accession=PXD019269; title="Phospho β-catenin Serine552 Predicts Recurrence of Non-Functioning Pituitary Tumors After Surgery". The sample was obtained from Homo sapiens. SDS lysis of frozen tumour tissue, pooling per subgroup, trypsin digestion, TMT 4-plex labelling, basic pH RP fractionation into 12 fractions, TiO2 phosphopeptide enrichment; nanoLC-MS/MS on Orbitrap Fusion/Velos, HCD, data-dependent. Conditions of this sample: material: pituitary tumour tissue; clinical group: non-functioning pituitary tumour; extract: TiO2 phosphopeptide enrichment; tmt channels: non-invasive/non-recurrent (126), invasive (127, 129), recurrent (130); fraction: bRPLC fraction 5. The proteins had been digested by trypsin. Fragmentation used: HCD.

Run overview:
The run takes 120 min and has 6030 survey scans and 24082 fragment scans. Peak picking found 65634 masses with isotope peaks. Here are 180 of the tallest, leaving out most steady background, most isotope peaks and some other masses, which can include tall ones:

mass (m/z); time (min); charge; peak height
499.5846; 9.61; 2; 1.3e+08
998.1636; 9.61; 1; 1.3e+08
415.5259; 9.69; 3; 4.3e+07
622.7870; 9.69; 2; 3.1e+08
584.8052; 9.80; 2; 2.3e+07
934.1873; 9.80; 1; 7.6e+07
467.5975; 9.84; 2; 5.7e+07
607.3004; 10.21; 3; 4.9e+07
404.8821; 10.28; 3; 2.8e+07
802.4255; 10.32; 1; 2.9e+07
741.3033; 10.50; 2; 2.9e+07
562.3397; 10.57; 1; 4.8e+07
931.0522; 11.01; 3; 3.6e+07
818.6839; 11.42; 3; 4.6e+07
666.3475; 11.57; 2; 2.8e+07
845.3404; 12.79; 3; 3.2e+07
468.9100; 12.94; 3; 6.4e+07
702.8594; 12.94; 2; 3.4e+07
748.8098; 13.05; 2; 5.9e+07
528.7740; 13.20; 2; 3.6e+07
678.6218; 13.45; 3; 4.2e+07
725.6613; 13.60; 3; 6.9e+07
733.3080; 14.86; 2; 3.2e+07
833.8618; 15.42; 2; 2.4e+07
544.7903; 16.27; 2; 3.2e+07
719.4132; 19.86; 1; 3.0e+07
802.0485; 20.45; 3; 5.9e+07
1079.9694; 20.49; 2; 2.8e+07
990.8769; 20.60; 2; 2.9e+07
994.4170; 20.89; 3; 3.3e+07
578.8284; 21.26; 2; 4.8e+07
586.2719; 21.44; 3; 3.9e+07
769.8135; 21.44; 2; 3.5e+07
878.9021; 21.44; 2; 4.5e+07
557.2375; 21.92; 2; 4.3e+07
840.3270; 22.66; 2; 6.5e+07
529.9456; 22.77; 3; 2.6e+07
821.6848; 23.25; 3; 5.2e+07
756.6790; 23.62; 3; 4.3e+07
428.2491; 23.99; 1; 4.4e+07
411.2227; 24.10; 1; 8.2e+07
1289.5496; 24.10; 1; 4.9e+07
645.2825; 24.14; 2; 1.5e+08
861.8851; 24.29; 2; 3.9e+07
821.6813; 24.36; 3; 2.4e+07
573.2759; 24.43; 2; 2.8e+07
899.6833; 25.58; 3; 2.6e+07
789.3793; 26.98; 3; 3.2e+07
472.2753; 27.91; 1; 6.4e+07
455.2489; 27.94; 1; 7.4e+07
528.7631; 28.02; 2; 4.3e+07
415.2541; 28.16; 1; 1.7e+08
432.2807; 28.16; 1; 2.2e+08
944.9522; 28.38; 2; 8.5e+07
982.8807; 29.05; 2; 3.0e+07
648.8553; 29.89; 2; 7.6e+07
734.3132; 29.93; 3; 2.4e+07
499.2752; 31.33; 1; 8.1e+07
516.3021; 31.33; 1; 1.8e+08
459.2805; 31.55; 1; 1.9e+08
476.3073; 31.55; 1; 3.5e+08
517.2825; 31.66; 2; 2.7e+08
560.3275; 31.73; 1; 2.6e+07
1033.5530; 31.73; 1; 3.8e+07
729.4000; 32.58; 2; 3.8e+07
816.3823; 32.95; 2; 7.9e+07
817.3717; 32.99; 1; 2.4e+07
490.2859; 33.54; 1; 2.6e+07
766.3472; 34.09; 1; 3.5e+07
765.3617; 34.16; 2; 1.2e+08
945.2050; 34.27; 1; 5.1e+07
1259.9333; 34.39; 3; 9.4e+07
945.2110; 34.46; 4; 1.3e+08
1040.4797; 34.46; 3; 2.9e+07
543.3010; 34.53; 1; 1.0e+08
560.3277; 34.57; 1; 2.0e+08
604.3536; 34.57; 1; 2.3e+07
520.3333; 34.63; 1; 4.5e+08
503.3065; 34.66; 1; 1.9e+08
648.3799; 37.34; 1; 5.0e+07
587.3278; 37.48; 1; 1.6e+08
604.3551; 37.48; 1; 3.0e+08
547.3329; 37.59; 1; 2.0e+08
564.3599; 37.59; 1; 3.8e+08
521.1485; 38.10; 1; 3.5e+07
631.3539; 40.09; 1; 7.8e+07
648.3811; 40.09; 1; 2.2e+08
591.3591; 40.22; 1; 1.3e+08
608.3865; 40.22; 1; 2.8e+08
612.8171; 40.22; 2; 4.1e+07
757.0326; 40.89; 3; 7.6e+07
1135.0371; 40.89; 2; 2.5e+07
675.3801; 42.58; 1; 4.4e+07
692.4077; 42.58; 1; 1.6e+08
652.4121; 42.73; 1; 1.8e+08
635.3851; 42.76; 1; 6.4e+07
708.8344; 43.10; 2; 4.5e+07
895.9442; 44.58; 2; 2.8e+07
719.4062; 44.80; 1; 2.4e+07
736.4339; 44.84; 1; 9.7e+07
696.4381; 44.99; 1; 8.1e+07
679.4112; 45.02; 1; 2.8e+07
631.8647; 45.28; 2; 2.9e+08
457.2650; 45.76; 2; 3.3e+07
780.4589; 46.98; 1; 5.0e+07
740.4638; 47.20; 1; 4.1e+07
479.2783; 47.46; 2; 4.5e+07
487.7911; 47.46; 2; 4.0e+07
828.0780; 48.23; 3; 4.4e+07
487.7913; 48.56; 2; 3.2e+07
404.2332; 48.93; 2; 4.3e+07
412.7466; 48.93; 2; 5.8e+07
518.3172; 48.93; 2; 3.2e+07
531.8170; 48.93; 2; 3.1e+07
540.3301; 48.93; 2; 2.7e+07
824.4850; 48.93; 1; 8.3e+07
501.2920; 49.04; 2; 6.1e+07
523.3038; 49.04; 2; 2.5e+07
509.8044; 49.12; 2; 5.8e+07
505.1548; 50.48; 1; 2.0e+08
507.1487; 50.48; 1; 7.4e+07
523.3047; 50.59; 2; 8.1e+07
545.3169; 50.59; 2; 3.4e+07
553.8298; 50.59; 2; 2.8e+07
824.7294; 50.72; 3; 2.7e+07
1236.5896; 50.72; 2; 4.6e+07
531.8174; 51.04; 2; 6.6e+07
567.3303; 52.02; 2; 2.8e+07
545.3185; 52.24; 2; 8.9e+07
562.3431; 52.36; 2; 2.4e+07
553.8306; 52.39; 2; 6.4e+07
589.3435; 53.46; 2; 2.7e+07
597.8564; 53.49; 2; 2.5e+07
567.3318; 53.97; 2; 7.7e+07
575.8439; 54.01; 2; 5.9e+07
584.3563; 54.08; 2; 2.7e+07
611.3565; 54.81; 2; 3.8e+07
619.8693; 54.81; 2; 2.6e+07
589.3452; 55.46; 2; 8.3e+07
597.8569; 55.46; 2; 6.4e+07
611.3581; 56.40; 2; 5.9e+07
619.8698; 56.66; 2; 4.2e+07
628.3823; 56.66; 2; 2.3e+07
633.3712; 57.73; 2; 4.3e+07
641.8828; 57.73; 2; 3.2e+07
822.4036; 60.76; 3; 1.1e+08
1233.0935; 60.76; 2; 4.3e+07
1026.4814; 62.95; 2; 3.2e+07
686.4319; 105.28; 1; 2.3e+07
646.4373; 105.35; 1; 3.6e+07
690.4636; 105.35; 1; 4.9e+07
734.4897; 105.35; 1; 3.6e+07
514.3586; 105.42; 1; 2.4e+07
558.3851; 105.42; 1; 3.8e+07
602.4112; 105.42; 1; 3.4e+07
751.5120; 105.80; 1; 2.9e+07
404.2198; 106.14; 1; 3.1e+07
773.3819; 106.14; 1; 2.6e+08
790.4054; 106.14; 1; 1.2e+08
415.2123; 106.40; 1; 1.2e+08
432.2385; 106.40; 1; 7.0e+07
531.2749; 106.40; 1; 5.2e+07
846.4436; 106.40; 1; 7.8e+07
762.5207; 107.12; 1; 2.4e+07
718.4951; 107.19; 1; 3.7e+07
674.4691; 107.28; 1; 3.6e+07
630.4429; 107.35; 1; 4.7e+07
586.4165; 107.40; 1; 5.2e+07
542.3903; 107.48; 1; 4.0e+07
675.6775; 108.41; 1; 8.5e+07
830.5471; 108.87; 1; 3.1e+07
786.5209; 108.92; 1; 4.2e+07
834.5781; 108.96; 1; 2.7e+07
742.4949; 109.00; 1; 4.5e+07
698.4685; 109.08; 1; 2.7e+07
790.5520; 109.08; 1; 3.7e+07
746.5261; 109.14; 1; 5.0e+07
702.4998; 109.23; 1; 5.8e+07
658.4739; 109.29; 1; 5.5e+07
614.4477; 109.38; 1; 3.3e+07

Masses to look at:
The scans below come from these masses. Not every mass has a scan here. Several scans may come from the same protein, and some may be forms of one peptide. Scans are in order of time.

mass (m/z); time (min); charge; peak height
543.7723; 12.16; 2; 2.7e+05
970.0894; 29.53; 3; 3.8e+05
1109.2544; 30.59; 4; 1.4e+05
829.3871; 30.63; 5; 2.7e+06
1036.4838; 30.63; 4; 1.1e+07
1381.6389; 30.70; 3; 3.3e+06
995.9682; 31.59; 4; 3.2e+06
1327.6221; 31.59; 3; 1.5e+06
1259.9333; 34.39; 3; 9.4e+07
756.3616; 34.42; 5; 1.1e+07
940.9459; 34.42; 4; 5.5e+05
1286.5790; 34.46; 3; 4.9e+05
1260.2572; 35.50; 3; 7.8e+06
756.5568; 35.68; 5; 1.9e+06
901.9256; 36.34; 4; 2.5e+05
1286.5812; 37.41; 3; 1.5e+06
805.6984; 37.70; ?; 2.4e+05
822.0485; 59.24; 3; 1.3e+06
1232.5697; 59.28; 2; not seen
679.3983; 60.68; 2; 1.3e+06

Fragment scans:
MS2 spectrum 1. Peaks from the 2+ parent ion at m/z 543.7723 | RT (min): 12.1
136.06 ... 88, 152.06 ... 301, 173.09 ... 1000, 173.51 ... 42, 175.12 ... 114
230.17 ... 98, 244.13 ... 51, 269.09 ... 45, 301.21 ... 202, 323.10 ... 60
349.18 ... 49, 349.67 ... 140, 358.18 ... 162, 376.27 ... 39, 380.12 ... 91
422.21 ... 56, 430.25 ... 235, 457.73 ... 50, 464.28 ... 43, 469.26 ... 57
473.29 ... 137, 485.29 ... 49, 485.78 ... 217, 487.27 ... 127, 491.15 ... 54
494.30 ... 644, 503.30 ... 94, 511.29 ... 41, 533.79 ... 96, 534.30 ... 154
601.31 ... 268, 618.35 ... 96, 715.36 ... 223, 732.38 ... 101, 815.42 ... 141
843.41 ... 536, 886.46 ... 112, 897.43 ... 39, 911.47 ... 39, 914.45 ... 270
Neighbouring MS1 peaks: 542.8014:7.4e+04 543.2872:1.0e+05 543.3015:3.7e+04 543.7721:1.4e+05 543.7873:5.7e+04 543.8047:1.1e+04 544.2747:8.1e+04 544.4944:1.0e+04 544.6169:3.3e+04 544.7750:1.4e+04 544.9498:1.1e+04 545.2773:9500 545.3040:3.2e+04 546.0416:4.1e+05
Identified fragments: 173.09: y2, 244.13: y3, 301.21: b1, 430.25: b2, 487.27: b3, 601.31: b4, 715.36: b5, 843.41: b6, 914.45: b7, 469.26: b3-H2O, 897.43: b7-NH3, 815.42: a6, 886.46: a7, 230.17: tag ion
Leading candidate: (tmt)-AEGNNQAPG [0.99]

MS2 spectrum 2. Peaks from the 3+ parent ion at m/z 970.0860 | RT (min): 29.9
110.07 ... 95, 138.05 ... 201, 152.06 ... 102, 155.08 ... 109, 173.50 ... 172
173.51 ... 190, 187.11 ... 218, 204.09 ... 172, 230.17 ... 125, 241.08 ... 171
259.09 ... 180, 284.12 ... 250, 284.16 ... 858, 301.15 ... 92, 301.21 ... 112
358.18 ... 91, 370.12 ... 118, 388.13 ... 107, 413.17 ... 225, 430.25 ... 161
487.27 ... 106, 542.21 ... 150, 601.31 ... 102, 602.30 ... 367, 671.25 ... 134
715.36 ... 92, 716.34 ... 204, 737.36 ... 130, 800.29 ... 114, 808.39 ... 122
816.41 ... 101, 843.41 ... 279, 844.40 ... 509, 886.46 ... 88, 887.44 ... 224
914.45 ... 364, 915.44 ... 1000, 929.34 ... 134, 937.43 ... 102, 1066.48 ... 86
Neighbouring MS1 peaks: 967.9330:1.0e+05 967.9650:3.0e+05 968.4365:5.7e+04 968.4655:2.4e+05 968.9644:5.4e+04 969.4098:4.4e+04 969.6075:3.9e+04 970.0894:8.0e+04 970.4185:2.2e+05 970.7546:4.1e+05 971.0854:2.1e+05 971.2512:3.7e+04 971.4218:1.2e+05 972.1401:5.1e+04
Relative to scan 1, the neutral mass is about 1821.71 Da heavier. Shared peaks include that scan's b1, b2, b3, b4, b5, b6 and b7.
Identified fragments: 187.11: y2, 284.16: y3, 737.36: y7, 808.39: y8, 937.43: y9, 1066.48: y10, 301.21: b1, 430.25: b2, 487.27: b3, 601.31: b4, 715.36: b5, 843.41: b6, 914.45: b7, 886.46: a7, 284.12: internal PGE, 370.12: internal EEE-H2O, 388.13: internal EEE, 413.17: internal PGEE, 542.21: internal PGEEE, 671.25: internal PGEEEE, 110.07: Imm-H, 230.17: tag ion
Leading candidate: (tmt)-AEGNNQAPGEEEEEEEEATNTHPPA [0.99]

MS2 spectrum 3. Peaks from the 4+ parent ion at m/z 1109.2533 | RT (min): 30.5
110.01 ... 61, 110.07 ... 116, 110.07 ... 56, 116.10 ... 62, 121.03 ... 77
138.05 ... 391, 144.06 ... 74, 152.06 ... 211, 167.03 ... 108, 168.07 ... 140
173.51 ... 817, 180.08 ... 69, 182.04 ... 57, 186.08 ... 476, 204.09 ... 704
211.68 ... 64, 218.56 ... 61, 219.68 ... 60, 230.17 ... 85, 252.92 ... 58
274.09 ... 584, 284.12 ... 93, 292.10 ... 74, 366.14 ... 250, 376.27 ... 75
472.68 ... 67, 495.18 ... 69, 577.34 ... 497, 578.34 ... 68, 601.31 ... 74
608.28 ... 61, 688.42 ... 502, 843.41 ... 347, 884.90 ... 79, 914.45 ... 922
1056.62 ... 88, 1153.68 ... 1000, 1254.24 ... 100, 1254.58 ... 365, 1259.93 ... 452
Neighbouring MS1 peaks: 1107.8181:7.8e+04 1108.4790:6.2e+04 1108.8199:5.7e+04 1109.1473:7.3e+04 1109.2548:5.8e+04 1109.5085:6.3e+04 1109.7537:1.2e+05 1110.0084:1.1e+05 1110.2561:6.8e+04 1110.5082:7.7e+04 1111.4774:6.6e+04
Identified fragments: nothing assigned
Leading candidate: no peptide assigned

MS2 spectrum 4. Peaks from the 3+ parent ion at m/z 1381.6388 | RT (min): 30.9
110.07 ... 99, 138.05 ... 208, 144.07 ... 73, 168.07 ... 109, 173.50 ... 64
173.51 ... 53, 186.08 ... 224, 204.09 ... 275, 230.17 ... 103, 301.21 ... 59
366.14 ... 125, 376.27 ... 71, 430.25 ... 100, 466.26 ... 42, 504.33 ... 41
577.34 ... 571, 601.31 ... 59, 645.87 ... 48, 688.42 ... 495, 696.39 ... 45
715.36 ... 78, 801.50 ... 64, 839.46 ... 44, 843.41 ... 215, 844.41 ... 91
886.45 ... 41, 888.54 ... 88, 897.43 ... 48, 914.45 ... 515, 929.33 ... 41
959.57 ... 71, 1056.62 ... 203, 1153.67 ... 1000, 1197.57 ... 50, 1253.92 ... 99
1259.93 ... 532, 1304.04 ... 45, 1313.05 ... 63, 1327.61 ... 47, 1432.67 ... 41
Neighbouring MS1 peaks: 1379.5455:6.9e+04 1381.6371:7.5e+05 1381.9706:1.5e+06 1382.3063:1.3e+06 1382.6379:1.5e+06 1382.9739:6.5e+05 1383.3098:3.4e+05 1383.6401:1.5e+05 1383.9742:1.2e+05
Identified fragments: 376.27: y1, 504.33: y2, 688.42: y4, 801.50: y5, 888.54: y6, 959.57: y7, 1056.62: y8, 1153.67: y9, 577.34: y9²⁺, 645.87: y10²⁺, 696.39: y11²⁺, 839.46: y14²⁺, 1432.67: y24²⁺, 301.21: b1, 430.25: b2, 601.31: b4, 715.36: b5, 843.41: b6, 914.45: b7, 1197.57: b10, 1313.05: b22²⁺, 897.43: b7-NH3, 1304.04: b22-H2O²⁺, 886.45: a7, 138.05: ox HexNAc fragment, 144.07: ox HexNAc fragment, 168.07: ox HexNAc-2H2O, 186.08: ox HexNAc-H2O, 204.09: ox HexNAc, 366.14: ox HexHexNAc, 1259.93: Y0³⁺, 1327.61: Y1³⁺, 466.26: internal PPASL, 110.07: Imm-H, 230.17: tag ion
Leading candidate: (tmt)-AEGNNQAPGEEEEEEEEATNTHPPASLPSQK(tmt) plus O-linked sugar of composition HexNAc1Hex1 (+365.132 Da), site not determined [0.90]

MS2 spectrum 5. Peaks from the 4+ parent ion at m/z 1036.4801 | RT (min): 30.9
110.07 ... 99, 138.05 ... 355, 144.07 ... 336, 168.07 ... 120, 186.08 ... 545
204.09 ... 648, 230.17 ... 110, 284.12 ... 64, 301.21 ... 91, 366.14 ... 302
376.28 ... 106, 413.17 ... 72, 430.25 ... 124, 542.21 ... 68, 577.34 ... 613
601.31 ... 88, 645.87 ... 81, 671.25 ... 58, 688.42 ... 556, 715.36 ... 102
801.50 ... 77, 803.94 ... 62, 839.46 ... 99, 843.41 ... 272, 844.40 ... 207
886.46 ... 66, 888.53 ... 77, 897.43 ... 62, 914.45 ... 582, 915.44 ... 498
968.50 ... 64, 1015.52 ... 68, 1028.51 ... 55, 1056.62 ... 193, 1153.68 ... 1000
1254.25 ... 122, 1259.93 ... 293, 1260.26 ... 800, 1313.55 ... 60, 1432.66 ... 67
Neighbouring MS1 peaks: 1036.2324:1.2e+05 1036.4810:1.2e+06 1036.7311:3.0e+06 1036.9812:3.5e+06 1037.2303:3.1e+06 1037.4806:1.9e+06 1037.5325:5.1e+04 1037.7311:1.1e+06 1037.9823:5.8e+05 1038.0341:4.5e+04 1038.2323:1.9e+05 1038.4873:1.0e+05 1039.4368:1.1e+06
Identified fragments: 376.28: y1, 688.42: y4, 801.50: y5, 888.53: y6, 1056.62: y8, 1153.68: y9, 577.34: y9²⁺, 645.87: y10²⁺, 803.94: y13²⁺, 839.46: y14²⁺, 968.50: y16²⁺, 1432.66: y24²⁺, 301.21: b1, 430.25: b2, 601.31: b4, 715.36: b5, 843.41: b6, 914.45: b7, 897.43: b7-NH3, 886.46: a7, 138.05: ox HexNAc fragment, 144.07: ox HexNAc fragment, 168.07: ox HexNAc-2H2O, 186.08: ox HexNAc-H2O, 204.09: ox HexNAc, 366.14: ox HexHexNAc, 1259.93: Y0³⁺, 284.12: internal PGE, 413.17: internal PGEE, 542.21: internal PGEEE, 671.25: internal PGEEEE, 110.07: Imm-H, 230.17: tag ion, 1260.26: Y0³⁺ iso1
Leading candidate: (tmt)-AEGNNQAPGEEEEEEEEATNTHPPASLPSQK(tmt), carrying O-linked sugar of composition HexNAc1Hex1 (+365.132 Da) at an undetermined site [0.90]

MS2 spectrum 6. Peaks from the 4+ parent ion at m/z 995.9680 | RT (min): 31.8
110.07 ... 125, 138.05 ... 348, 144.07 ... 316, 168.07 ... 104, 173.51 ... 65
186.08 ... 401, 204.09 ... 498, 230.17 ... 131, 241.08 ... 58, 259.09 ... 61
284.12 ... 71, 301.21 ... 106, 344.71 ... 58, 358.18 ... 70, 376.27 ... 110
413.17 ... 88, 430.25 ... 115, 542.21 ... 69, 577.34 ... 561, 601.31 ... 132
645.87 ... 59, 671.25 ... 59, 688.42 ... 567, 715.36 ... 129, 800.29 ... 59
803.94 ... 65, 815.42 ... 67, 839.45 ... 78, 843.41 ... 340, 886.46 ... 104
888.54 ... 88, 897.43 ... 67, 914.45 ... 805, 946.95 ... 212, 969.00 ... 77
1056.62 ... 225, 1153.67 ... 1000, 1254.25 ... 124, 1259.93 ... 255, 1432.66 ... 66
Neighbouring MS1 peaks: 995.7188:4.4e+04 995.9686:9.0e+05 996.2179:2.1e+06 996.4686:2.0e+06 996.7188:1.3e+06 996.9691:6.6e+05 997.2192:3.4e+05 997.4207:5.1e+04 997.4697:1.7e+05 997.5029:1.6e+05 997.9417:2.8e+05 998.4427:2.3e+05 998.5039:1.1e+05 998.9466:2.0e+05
Identified fragments: 376.27: y1, 688.42: y4, 344.71: y4²⁺, 888.54: y6, 1056.62: y8, 1153.67: y9, 577.34: y9²⁺, 645.87: y10²⁺, 803.94: y13²⁺, 839.45: y14²⁺, 1432.66: y24²⁺, 301.21: b1, 430.25: b2, 601.31: b4, 715.36: b5, 843.41: b6, 914.45: b7, 897.43: b7-NH3, 815.42: a6, 886.46: a7, 138.05: ox HexNAc fragment, 144.07: ox HexNAc fragment, 168.07: ox HexNAc-2H2O, 186.08: ox HexNAc-H2O, 204.09: ox HexNAc, 1259.93: Y0³⁺, 241.08: internal EE-H2O, 259.09: internal EE, 284.12: internal PGE, 413.17: internal PGEE, 542.21: internal PGEEE, 671.25: internal PGEEEE, 110.07: Imm-H, 230.17: tag ion
Leading candidate: (tmt)-AEGNNQAPGEEEEEEEEATNTHPPASLPSQK(tmt) with O-linked sugar of composition HexNAc1 (+203.079 Da) (unlocalised) [0.90]

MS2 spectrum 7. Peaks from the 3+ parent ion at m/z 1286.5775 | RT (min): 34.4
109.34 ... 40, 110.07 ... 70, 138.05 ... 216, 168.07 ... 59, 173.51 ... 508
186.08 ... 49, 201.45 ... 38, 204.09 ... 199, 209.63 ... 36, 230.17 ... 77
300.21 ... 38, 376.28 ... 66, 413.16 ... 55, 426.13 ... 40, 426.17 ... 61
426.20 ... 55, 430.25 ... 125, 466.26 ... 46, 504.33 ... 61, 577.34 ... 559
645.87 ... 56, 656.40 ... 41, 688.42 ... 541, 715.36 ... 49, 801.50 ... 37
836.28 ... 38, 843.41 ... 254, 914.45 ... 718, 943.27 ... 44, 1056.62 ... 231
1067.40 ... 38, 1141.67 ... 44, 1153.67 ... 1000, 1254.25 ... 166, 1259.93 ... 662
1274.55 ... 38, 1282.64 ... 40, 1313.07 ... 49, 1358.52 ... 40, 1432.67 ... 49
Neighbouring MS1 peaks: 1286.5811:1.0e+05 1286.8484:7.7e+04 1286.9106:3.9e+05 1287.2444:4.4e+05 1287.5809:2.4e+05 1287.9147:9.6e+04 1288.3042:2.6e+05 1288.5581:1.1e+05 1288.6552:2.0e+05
Against scan 2, this peptide measures about 949.47 Da heavier. Shared peaks include scan 2's b2, b5, b6 and b7.
Identified fragments: 376.28: y1, 504.33: y2, 688.42: y4, 801.50: y5, 1056.62: y8, 1153.67: y9, 577.34: y9²⁺, 645.87: y10²⁺, 430.25: b2, 715.36: b5, 843.41: b6, 914.45: b7, 413.16: internal PGEE, 466.26: internal PPASL, 110.07: Imm-H, 230.17: tag ion
Leading candidate: (tmt)-AEGNNQAPGEEEEEEEEAT(ph)NTHPPASLPSQK(tmt) [0.55] or (tmt)-AEGNNQAPGEEEEEEEEATNT(ph)HPPASLPSQK(tmt) [0.35]
Localization is not certain.

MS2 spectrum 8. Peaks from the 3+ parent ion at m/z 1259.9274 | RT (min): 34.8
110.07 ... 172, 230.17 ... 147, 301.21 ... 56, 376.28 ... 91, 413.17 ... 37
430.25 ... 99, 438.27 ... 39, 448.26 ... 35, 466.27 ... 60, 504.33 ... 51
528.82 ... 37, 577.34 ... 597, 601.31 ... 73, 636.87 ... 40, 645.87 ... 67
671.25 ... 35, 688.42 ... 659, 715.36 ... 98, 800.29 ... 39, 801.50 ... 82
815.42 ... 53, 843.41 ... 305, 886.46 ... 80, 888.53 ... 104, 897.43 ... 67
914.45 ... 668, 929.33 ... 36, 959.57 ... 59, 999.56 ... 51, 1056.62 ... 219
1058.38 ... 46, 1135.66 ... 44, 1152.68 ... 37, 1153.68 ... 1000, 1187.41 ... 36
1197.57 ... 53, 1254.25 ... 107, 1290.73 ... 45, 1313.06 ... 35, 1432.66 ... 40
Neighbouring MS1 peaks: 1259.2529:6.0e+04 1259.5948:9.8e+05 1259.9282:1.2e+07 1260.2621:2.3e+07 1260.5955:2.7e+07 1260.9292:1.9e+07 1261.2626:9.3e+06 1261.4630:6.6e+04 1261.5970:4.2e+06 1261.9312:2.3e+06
Compared with scan 2, the neutral mass is about 869.52 Da heavier. Shared peaks include that scan's b1, b2, b4, b5, b6 and b7. Shifted by that mass: that scan's y2 to 1056.62 (y8 here), y3 to 1153.68 (y9 here).
Identified fragments: 376.28: y1, 504.33: y2, 688.42: y4, 801.50: y5, 888.53: y6, 959.57: y7, 1056.62: y8, 528.82: y8²⁺, 1153.68: y9, 577.34: y9²⁺, 1290.73: y10, 645.87: y10²⁺, 1432.66: y24²⁺, 301.21: b1, 430.25: b2, 601.31: b4, 715.36: b5, 843.41: b6, 914.45: b7, 1197.57: b10, 1313.06: b22²⁺, 1135.66: y9-H2O, 636.87: y10-H2O²⁺, 897.43: b7-NH3, 815.42: a6, 886.46: a7, 1254.25: precursor-NH3³⁺, 413.17: internal PGEE, 466.27: internal PPASL, 671.25: internal PGEEEE, 110.07: Imm-H, 230.17: tag ion
Leading candidate: (tmt)-AEGNNQAPGEEEEEEEEATNTHPPASLPSQK(tmt) [0.99]

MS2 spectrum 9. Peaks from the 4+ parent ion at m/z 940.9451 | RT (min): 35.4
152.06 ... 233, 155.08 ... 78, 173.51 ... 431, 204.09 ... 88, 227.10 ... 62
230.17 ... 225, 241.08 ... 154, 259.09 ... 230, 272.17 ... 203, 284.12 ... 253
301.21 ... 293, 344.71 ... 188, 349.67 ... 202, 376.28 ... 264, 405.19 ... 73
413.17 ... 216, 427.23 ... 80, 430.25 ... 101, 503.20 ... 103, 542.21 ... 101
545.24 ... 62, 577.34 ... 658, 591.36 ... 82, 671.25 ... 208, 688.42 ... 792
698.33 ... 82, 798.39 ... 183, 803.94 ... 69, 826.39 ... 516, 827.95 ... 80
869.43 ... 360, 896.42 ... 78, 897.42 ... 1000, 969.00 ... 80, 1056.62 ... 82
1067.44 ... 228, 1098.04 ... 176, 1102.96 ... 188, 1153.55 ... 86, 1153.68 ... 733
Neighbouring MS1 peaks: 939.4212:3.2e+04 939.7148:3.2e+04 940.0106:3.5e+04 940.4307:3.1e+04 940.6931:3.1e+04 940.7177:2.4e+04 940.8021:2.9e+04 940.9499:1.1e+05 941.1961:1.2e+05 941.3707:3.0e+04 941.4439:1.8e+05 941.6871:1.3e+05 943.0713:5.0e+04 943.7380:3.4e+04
Identified fragments: 376.28: y1, 591.36: y3, 688.42: y4, 344.71: y4²⁺, 1056.62: y8, 1153.68: y9, 577.34: y9²⁺, 803.94: y13²⁺, 301.21: b1, 430.25: b2, 698.33: b5, 826.39: b6, 897.42: b7, 1153.55: y19-NH3²⁺, 798.39: a6, 869.43: a7, 155.08: internal PG, 241.08: internal EE-H2O, 259.09: internal EE, 284.12: internal PGE, 413.17: internal PGEE, 542.21: internal PGEEE, 671.25: internal PGEEEE, 230.17: tag ion
Leading candidate: (tmt)-AEGNN(-nh3)QAPGEEEEEEEEATNTHPPASLPSQK(tmt) [0.20] or (tmt)-AEGN(-nh3)NQAPGEEEEEEEEATNTHPPASLPSQK(tmt) [0.20]
Localization is not certain.

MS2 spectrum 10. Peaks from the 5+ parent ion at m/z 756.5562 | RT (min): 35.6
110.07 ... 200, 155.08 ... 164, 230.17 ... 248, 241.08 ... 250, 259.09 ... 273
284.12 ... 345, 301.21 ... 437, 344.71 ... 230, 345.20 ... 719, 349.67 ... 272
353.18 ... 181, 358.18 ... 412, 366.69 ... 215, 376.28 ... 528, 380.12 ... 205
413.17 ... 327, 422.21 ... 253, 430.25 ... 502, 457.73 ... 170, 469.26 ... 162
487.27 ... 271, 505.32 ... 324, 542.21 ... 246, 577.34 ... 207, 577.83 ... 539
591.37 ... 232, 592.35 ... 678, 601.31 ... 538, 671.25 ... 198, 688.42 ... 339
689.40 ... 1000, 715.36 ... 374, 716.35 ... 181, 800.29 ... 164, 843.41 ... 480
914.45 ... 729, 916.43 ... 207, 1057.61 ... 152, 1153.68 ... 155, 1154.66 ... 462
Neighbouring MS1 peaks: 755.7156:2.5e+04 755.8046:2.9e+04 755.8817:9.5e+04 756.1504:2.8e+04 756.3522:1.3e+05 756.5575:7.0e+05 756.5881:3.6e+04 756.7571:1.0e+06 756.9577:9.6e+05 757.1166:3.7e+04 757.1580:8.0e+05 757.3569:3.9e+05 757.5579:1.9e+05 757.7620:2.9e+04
Against scan 8, the neutral mass is about 0.98 Da heavier. Shared peaks include that scan's b1, b2, b4, b5, b6, b7 and y1. Shifted by that mass, divided by the ion's charge: that scan's y2 to 505.32, y4 to 689.40, y8 to 1057.61, y9 to 1154.66, y9²⁺ to 577.83.
Identified fragments: 376.28: y1, 505.32: y2, 592.35: y3, 689.40: y4, 345.20: y4²⁺, 1057.61: y8, 1154.66: y9, 577.83: y9²⁺, 301.21: b1, 430.25: b2, 487.27: b3, 601.31: b4, 715.36: b5, 843.41: b6, 914.45: b7, 469.26: b3-H2O, 155.08: internal PG, 241.08: internal EE-H2O, 259.09: internal EE, 284.12: internal PGE, 353.18: internal PPAS, 413.17: internal PGEE, 542.21: internal PGEEE, 671.25: internal PGEEEE, 110.07: Imm-H, 230.17: tag ion
Leading candidate: (tmt)-AEGNNQAPGEEEEEEEEATNTHPPASLPSQ(deam)K(tmt) [0.90]

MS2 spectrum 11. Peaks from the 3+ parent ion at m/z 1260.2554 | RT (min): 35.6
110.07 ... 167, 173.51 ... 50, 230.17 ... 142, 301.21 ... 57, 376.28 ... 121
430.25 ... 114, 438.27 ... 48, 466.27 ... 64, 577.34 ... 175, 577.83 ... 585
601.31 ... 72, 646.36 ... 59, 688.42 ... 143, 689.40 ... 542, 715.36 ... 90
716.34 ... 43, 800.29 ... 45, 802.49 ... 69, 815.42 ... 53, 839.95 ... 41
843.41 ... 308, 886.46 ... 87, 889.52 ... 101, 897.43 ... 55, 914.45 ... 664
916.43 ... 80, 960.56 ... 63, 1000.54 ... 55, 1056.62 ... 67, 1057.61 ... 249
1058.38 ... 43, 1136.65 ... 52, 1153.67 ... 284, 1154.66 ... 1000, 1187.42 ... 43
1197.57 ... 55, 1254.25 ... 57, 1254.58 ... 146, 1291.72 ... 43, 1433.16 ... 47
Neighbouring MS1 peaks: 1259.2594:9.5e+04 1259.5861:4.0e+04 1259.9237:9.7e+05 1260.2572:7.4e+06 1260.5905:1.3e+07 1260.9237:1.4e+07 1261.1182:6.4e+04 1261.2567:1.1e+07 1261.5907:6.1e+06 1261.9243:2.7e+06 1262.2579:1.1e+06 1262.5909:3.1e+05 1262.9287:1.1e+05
The same neutral mass as scan 10, in a different charge state and at about the same time. The peaks in common include that scan's b5, b6, b7, y1, y4, y8, y9 and y9²⁺.
Identified fragments: 376.28: y1, 689.40: y4, 802.49: y5, 889.52: y6, 960.56: y7, 1057.61: y8, 1154.66: y9, 577.83: y9²⁺, 1291.72: y10, 646.36: y10²⁺, 839.95: y14²⁺, 1433.16: y24²⁺, 301.21: b1, 430.25: b2, 601.31: b4, 715.36: b5, 843.41: b6, 914.45: b7, 1197.57: b10, 1136.65: y9-H2O, 897.43: b7-NH3, 815.42: a6, 886.46: a7, 1254.25: precursor-H2O³⁺, 1254.58: precursor-NH3³⁺, 466.27: internal PPASL, 110.07: Imm-H, 230.17: tag ion
Leading candidate: (tmt)-AEGNNQAPGEEEEEEEEATNTHPPASLPSQ(deam)K(tmt) [0.95]

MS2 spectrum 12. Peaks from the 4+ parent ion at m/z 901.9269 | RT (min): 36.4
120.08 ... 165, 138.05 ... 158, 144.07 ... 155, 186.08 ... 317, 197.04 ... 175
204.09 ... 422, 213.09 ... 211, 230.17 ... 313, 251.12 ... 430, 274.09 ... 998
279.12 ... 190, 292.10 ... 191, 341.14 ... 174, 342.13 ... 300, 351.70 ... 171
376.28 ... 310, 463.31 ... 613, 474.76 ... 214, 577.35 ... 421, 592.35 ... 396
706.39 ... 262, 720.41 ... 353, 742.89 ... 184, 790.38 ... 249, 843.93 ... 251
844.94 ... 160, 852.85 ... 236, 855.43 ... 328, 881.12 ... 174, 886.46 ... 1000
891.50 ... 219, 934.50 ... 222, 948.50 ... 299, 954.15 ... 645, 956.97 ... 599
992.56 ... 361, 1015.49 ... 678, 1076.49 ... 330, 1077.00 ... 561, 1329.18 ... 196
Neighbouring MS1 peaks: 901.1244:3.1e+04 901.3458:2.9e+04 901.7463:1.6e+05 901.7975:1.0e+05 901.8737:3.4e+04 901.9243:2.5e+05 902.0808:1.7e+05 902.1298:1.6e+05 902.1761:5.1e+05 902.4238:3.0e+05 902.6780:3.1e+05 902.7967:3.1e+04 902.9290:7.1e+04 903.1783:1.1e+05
Identified fragments: nothing assigned
Leading candidate: not identified

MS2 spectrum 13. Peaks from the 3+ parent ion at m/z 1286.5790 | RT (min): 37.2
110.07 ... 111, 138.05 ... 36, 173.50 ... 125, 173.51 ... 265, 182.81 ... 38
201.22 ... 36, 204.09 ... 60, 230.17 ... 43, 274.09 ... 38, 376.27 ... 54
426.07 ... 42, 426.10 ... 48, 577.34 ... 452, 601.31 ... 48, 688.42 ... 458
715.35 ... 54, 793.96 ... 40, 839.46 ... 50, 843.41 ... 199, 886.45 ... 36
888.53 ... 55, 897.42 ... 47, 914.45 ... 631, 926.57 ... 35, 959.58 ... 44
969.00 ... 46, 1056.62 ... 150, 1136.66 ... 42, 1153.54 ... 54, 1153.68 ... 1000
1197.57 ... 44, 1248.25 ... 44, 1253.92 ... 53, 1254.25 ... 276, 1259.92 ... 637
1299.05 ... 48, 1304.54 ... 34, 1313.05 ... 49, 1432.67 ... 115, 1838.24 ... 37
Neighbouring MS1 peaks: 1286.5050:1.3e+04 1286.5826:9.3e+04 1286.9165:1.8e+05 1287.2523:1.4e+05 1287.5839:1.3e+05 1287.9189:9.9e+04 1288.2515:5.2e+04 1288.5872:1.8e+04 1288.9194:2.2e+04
Identified fragments: 376.27: y1, 688.42: y4, 888.53: y6, 1056.62: y8, 1153.68: y9, 577.34: y9²⁺, 601.31: b4, 715.35: b5, 843.41: b6, 914.45: b7, 1197.57: b10, 897.42: b7-NH3, 1253.92: precursor-H3PO4³⁺, 110.07: Imm-H, 230.17: tag ion
Leading candidate: (tmt)-AEGNNQAPGEEEEEEEEAT(ph)NTHPPASLPSQK(tmt) [0.45] or (tmt)-AEGNNQAPGEEEEEEEEATNT(ph)HPPASLPSQK(tmt) [0.45]
Localization is not certain.

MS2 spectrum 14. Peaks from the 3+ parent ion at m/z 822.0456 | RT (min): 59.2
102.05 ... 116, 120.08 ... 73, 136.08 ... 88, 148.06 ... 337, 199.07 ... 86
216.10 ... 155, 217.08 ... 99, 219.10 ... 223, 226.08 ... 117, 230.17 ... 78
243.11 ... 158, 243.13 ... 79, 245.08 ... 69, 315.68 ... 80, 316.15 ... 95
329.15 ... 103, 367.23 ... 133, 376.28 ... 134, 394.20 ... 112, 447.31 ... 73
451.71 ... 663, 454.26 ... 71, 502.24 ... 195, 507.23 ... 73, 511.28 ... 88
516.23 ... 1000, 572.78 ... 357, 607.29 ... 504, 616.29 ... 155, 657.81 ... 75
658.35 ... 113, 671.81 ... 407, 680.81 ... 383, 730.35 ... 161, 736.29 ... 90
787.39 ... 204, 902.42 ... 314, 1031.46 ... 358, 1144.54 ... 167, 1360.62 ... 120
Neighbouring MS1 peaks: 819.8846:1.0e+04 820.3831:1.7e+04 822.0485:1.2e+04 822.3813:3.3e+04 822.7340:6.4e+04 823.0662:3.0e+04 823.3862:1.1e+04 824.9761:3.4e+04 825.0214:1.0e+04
Identified fragments: 148.06: y1, 219.10: y2, 367.23: b1, 454.26: b2, 511.28: b3, 658.35: b4, 787.39: b5, 394.20: b5²⁺, 902.42: b6, 451.71: b6²⁺, 1031.46: b7, 516.23: b7²⁺, 1144.54: b8, 572.78: b8²⁺, 616.29: b9²⁺, 1360.62: b10, 680.81: b10²⁺, 730.35: b11²⁺, 329.15: y3-H2O, 507.23: b7-H2O²⁺, 607.29: b9-H2O²⁺, 671.81: b10-H2O²⁺, 199.07: internal SE-H2O, 216.10: internal QS, 217.08: internal SE, 243.11: internal NQ, 243.13: internal EL, 245.08: internal ED, 316.15: internal SEV, 102.05: Imm-E, 120.08: Imm-F, 230.17: tag ion
Leading candidate: (tmt)-HSGFEDELSEVLENQSSQAE [0.99]

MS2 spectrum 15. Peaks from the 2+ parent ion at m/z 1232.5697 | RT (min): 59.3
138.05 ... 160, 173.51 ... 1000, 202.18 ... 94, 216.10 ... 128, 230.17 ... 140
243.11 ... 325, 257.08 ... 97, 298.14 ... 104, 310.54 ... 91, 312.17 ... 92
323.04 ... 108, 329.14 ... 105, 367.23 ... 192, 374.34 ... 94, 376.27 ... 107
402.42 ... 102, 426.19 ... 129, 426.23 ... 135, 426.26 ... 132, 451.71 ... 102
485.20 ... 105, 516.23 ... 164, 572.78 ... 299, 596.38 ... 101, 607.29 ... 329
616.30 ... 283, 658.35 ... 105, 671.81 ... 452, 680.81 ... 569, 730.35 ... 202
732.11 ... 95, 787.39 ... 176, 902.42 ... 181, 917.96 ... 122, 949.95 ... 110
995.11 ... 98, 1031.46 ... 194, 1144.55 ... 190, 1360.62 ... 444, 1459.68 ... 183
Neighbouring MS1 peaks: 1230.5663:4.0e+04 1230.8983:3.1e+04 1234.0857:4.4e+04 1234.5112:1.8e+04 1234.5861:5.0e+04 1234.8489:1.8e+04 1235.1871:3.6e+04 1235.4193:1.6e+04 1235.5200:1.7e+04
Same neutral mass as scan 14, in a different charge state and at about the same time. The peaks in common include that scan's b4, b5, b6, b7, b8, b10, b10²⁺ and b11²⁺.
Identified fragments: 367.23: b1, 658.35: b4, 787.39: b5, 902.42: b6, 1031.46: b7, 1144.55: b8, 1360.62: b10, 680.81: b10²⁺, 1459.68: b11, 730.35: b11²⁺, 329.14: y3-H2O, 671.81: b10-H2O²⁺, 426.26: a2, 230.17: tag ion
Leading candidate: (tmt)-HSGFEDELSEVLENQSSQAE [0.90]

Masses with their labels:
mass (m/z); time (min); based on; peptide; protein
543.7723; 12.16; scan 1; (tmt)-AEGNNQAPG; CHGA
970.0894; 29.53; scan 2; (tmt)-AEGNNQAPGEEEEEEEEATNTHPPA; CHGA
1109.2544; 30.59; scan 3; not assigned; -
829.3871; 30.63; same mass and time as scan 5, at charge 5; (tmt)-AEGNNQAPGEEEEEEEEATNTHPPASLPSQK(tmt) and O-linked sugar of composition HexNAc1Hex1 (+365.132 Da), position not fixed by the fragments; CHGA
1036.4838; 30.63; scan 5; (tmt)-AEGNNQAPGEEEEEEEEATNTHPPASLPSQK(tmt) plus O-linked sugar of composition HexNAc1Hex1 (+365.132 Da), site not determined; CHGA
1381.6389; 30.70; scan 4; (tmt)-AEGNNQAPGEEEEEEEEATNTHPPASLPSQK(tmt) with O-linked sugar of composition HexNAc1Hex1 (+365.132 Da) (unlocalised); CHGA
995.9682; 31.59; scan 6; (tmt)-AEGNNQAPGEEEEEEEEATNTHPPASLPSQK(tmt) with O-linked sugar of composition HexNAc1 (+203.079 Da) (unlocalised); CHGA
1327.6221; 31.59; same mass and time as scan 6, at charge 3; (tmt)-AEGNNQAPGEEEEEEEEATNTHPPASLPSQK(tmt), carrying O-linked sugar of composition HexNAc1 (+203.079 Da) at an undetermined site; CHGA
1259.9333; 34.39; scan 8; (tmt)-AEGNNQAPGEEEEEEEEATNTHPPASLPSQK(tmt); CHGA
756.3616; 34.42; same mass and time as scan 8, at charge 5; (tmt)-AEGNNQAPGEEEEEEEEATNTHPPASLPSQK(tmt); CHGA
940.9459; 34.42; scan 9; (tmt)-AEGNN(-nh3)QAPGEEEEEEEEATNTHPPASLPSQK(tmt) (only a guess); CHGA, if the peptide is right
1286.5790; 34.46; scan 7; (tmt)-AEGNNQAPGEEEEEEEEAT(ph)NTHPPASLPSQK(tmt) (site uncertain); CHGA
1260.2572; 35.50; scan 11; (tmt)-AEGNNQAPGEEEEEEEEATNTHPPASLPSQ(deam)K(tmt); CHGA
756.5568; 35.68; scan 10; (tmt)-AEGNNQAPGEEEEEEEEATNTHPPASLPSQ(deam)K(tmt); CHGA
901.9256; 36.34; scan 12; not assigned; -
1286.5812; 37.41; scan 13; (tmt)-AEGNNQAPGEEEEEEEEAT(ph)NTHPPASLPSQK(tmt) (site uncertain); CHGA
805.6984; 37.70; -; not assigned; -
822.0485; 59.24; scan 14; (tmt)-HSGFEDELSEVLENQSSQAE; CHGA
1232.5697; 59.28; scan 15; (tmt)-HSGFEDELSEVLENQSSQAE; CHGA
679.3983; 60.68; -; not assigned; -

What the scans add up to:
- Scans 1, 2, 4, 5, 6, 7, 8, 10, 11, 13, 14 and 15: 4 peptides of Chromogranin-A (CHGA, P10645). These scans cover residues 97-116 and 163-193 of its 457 residues. Scan 9 may belong here too.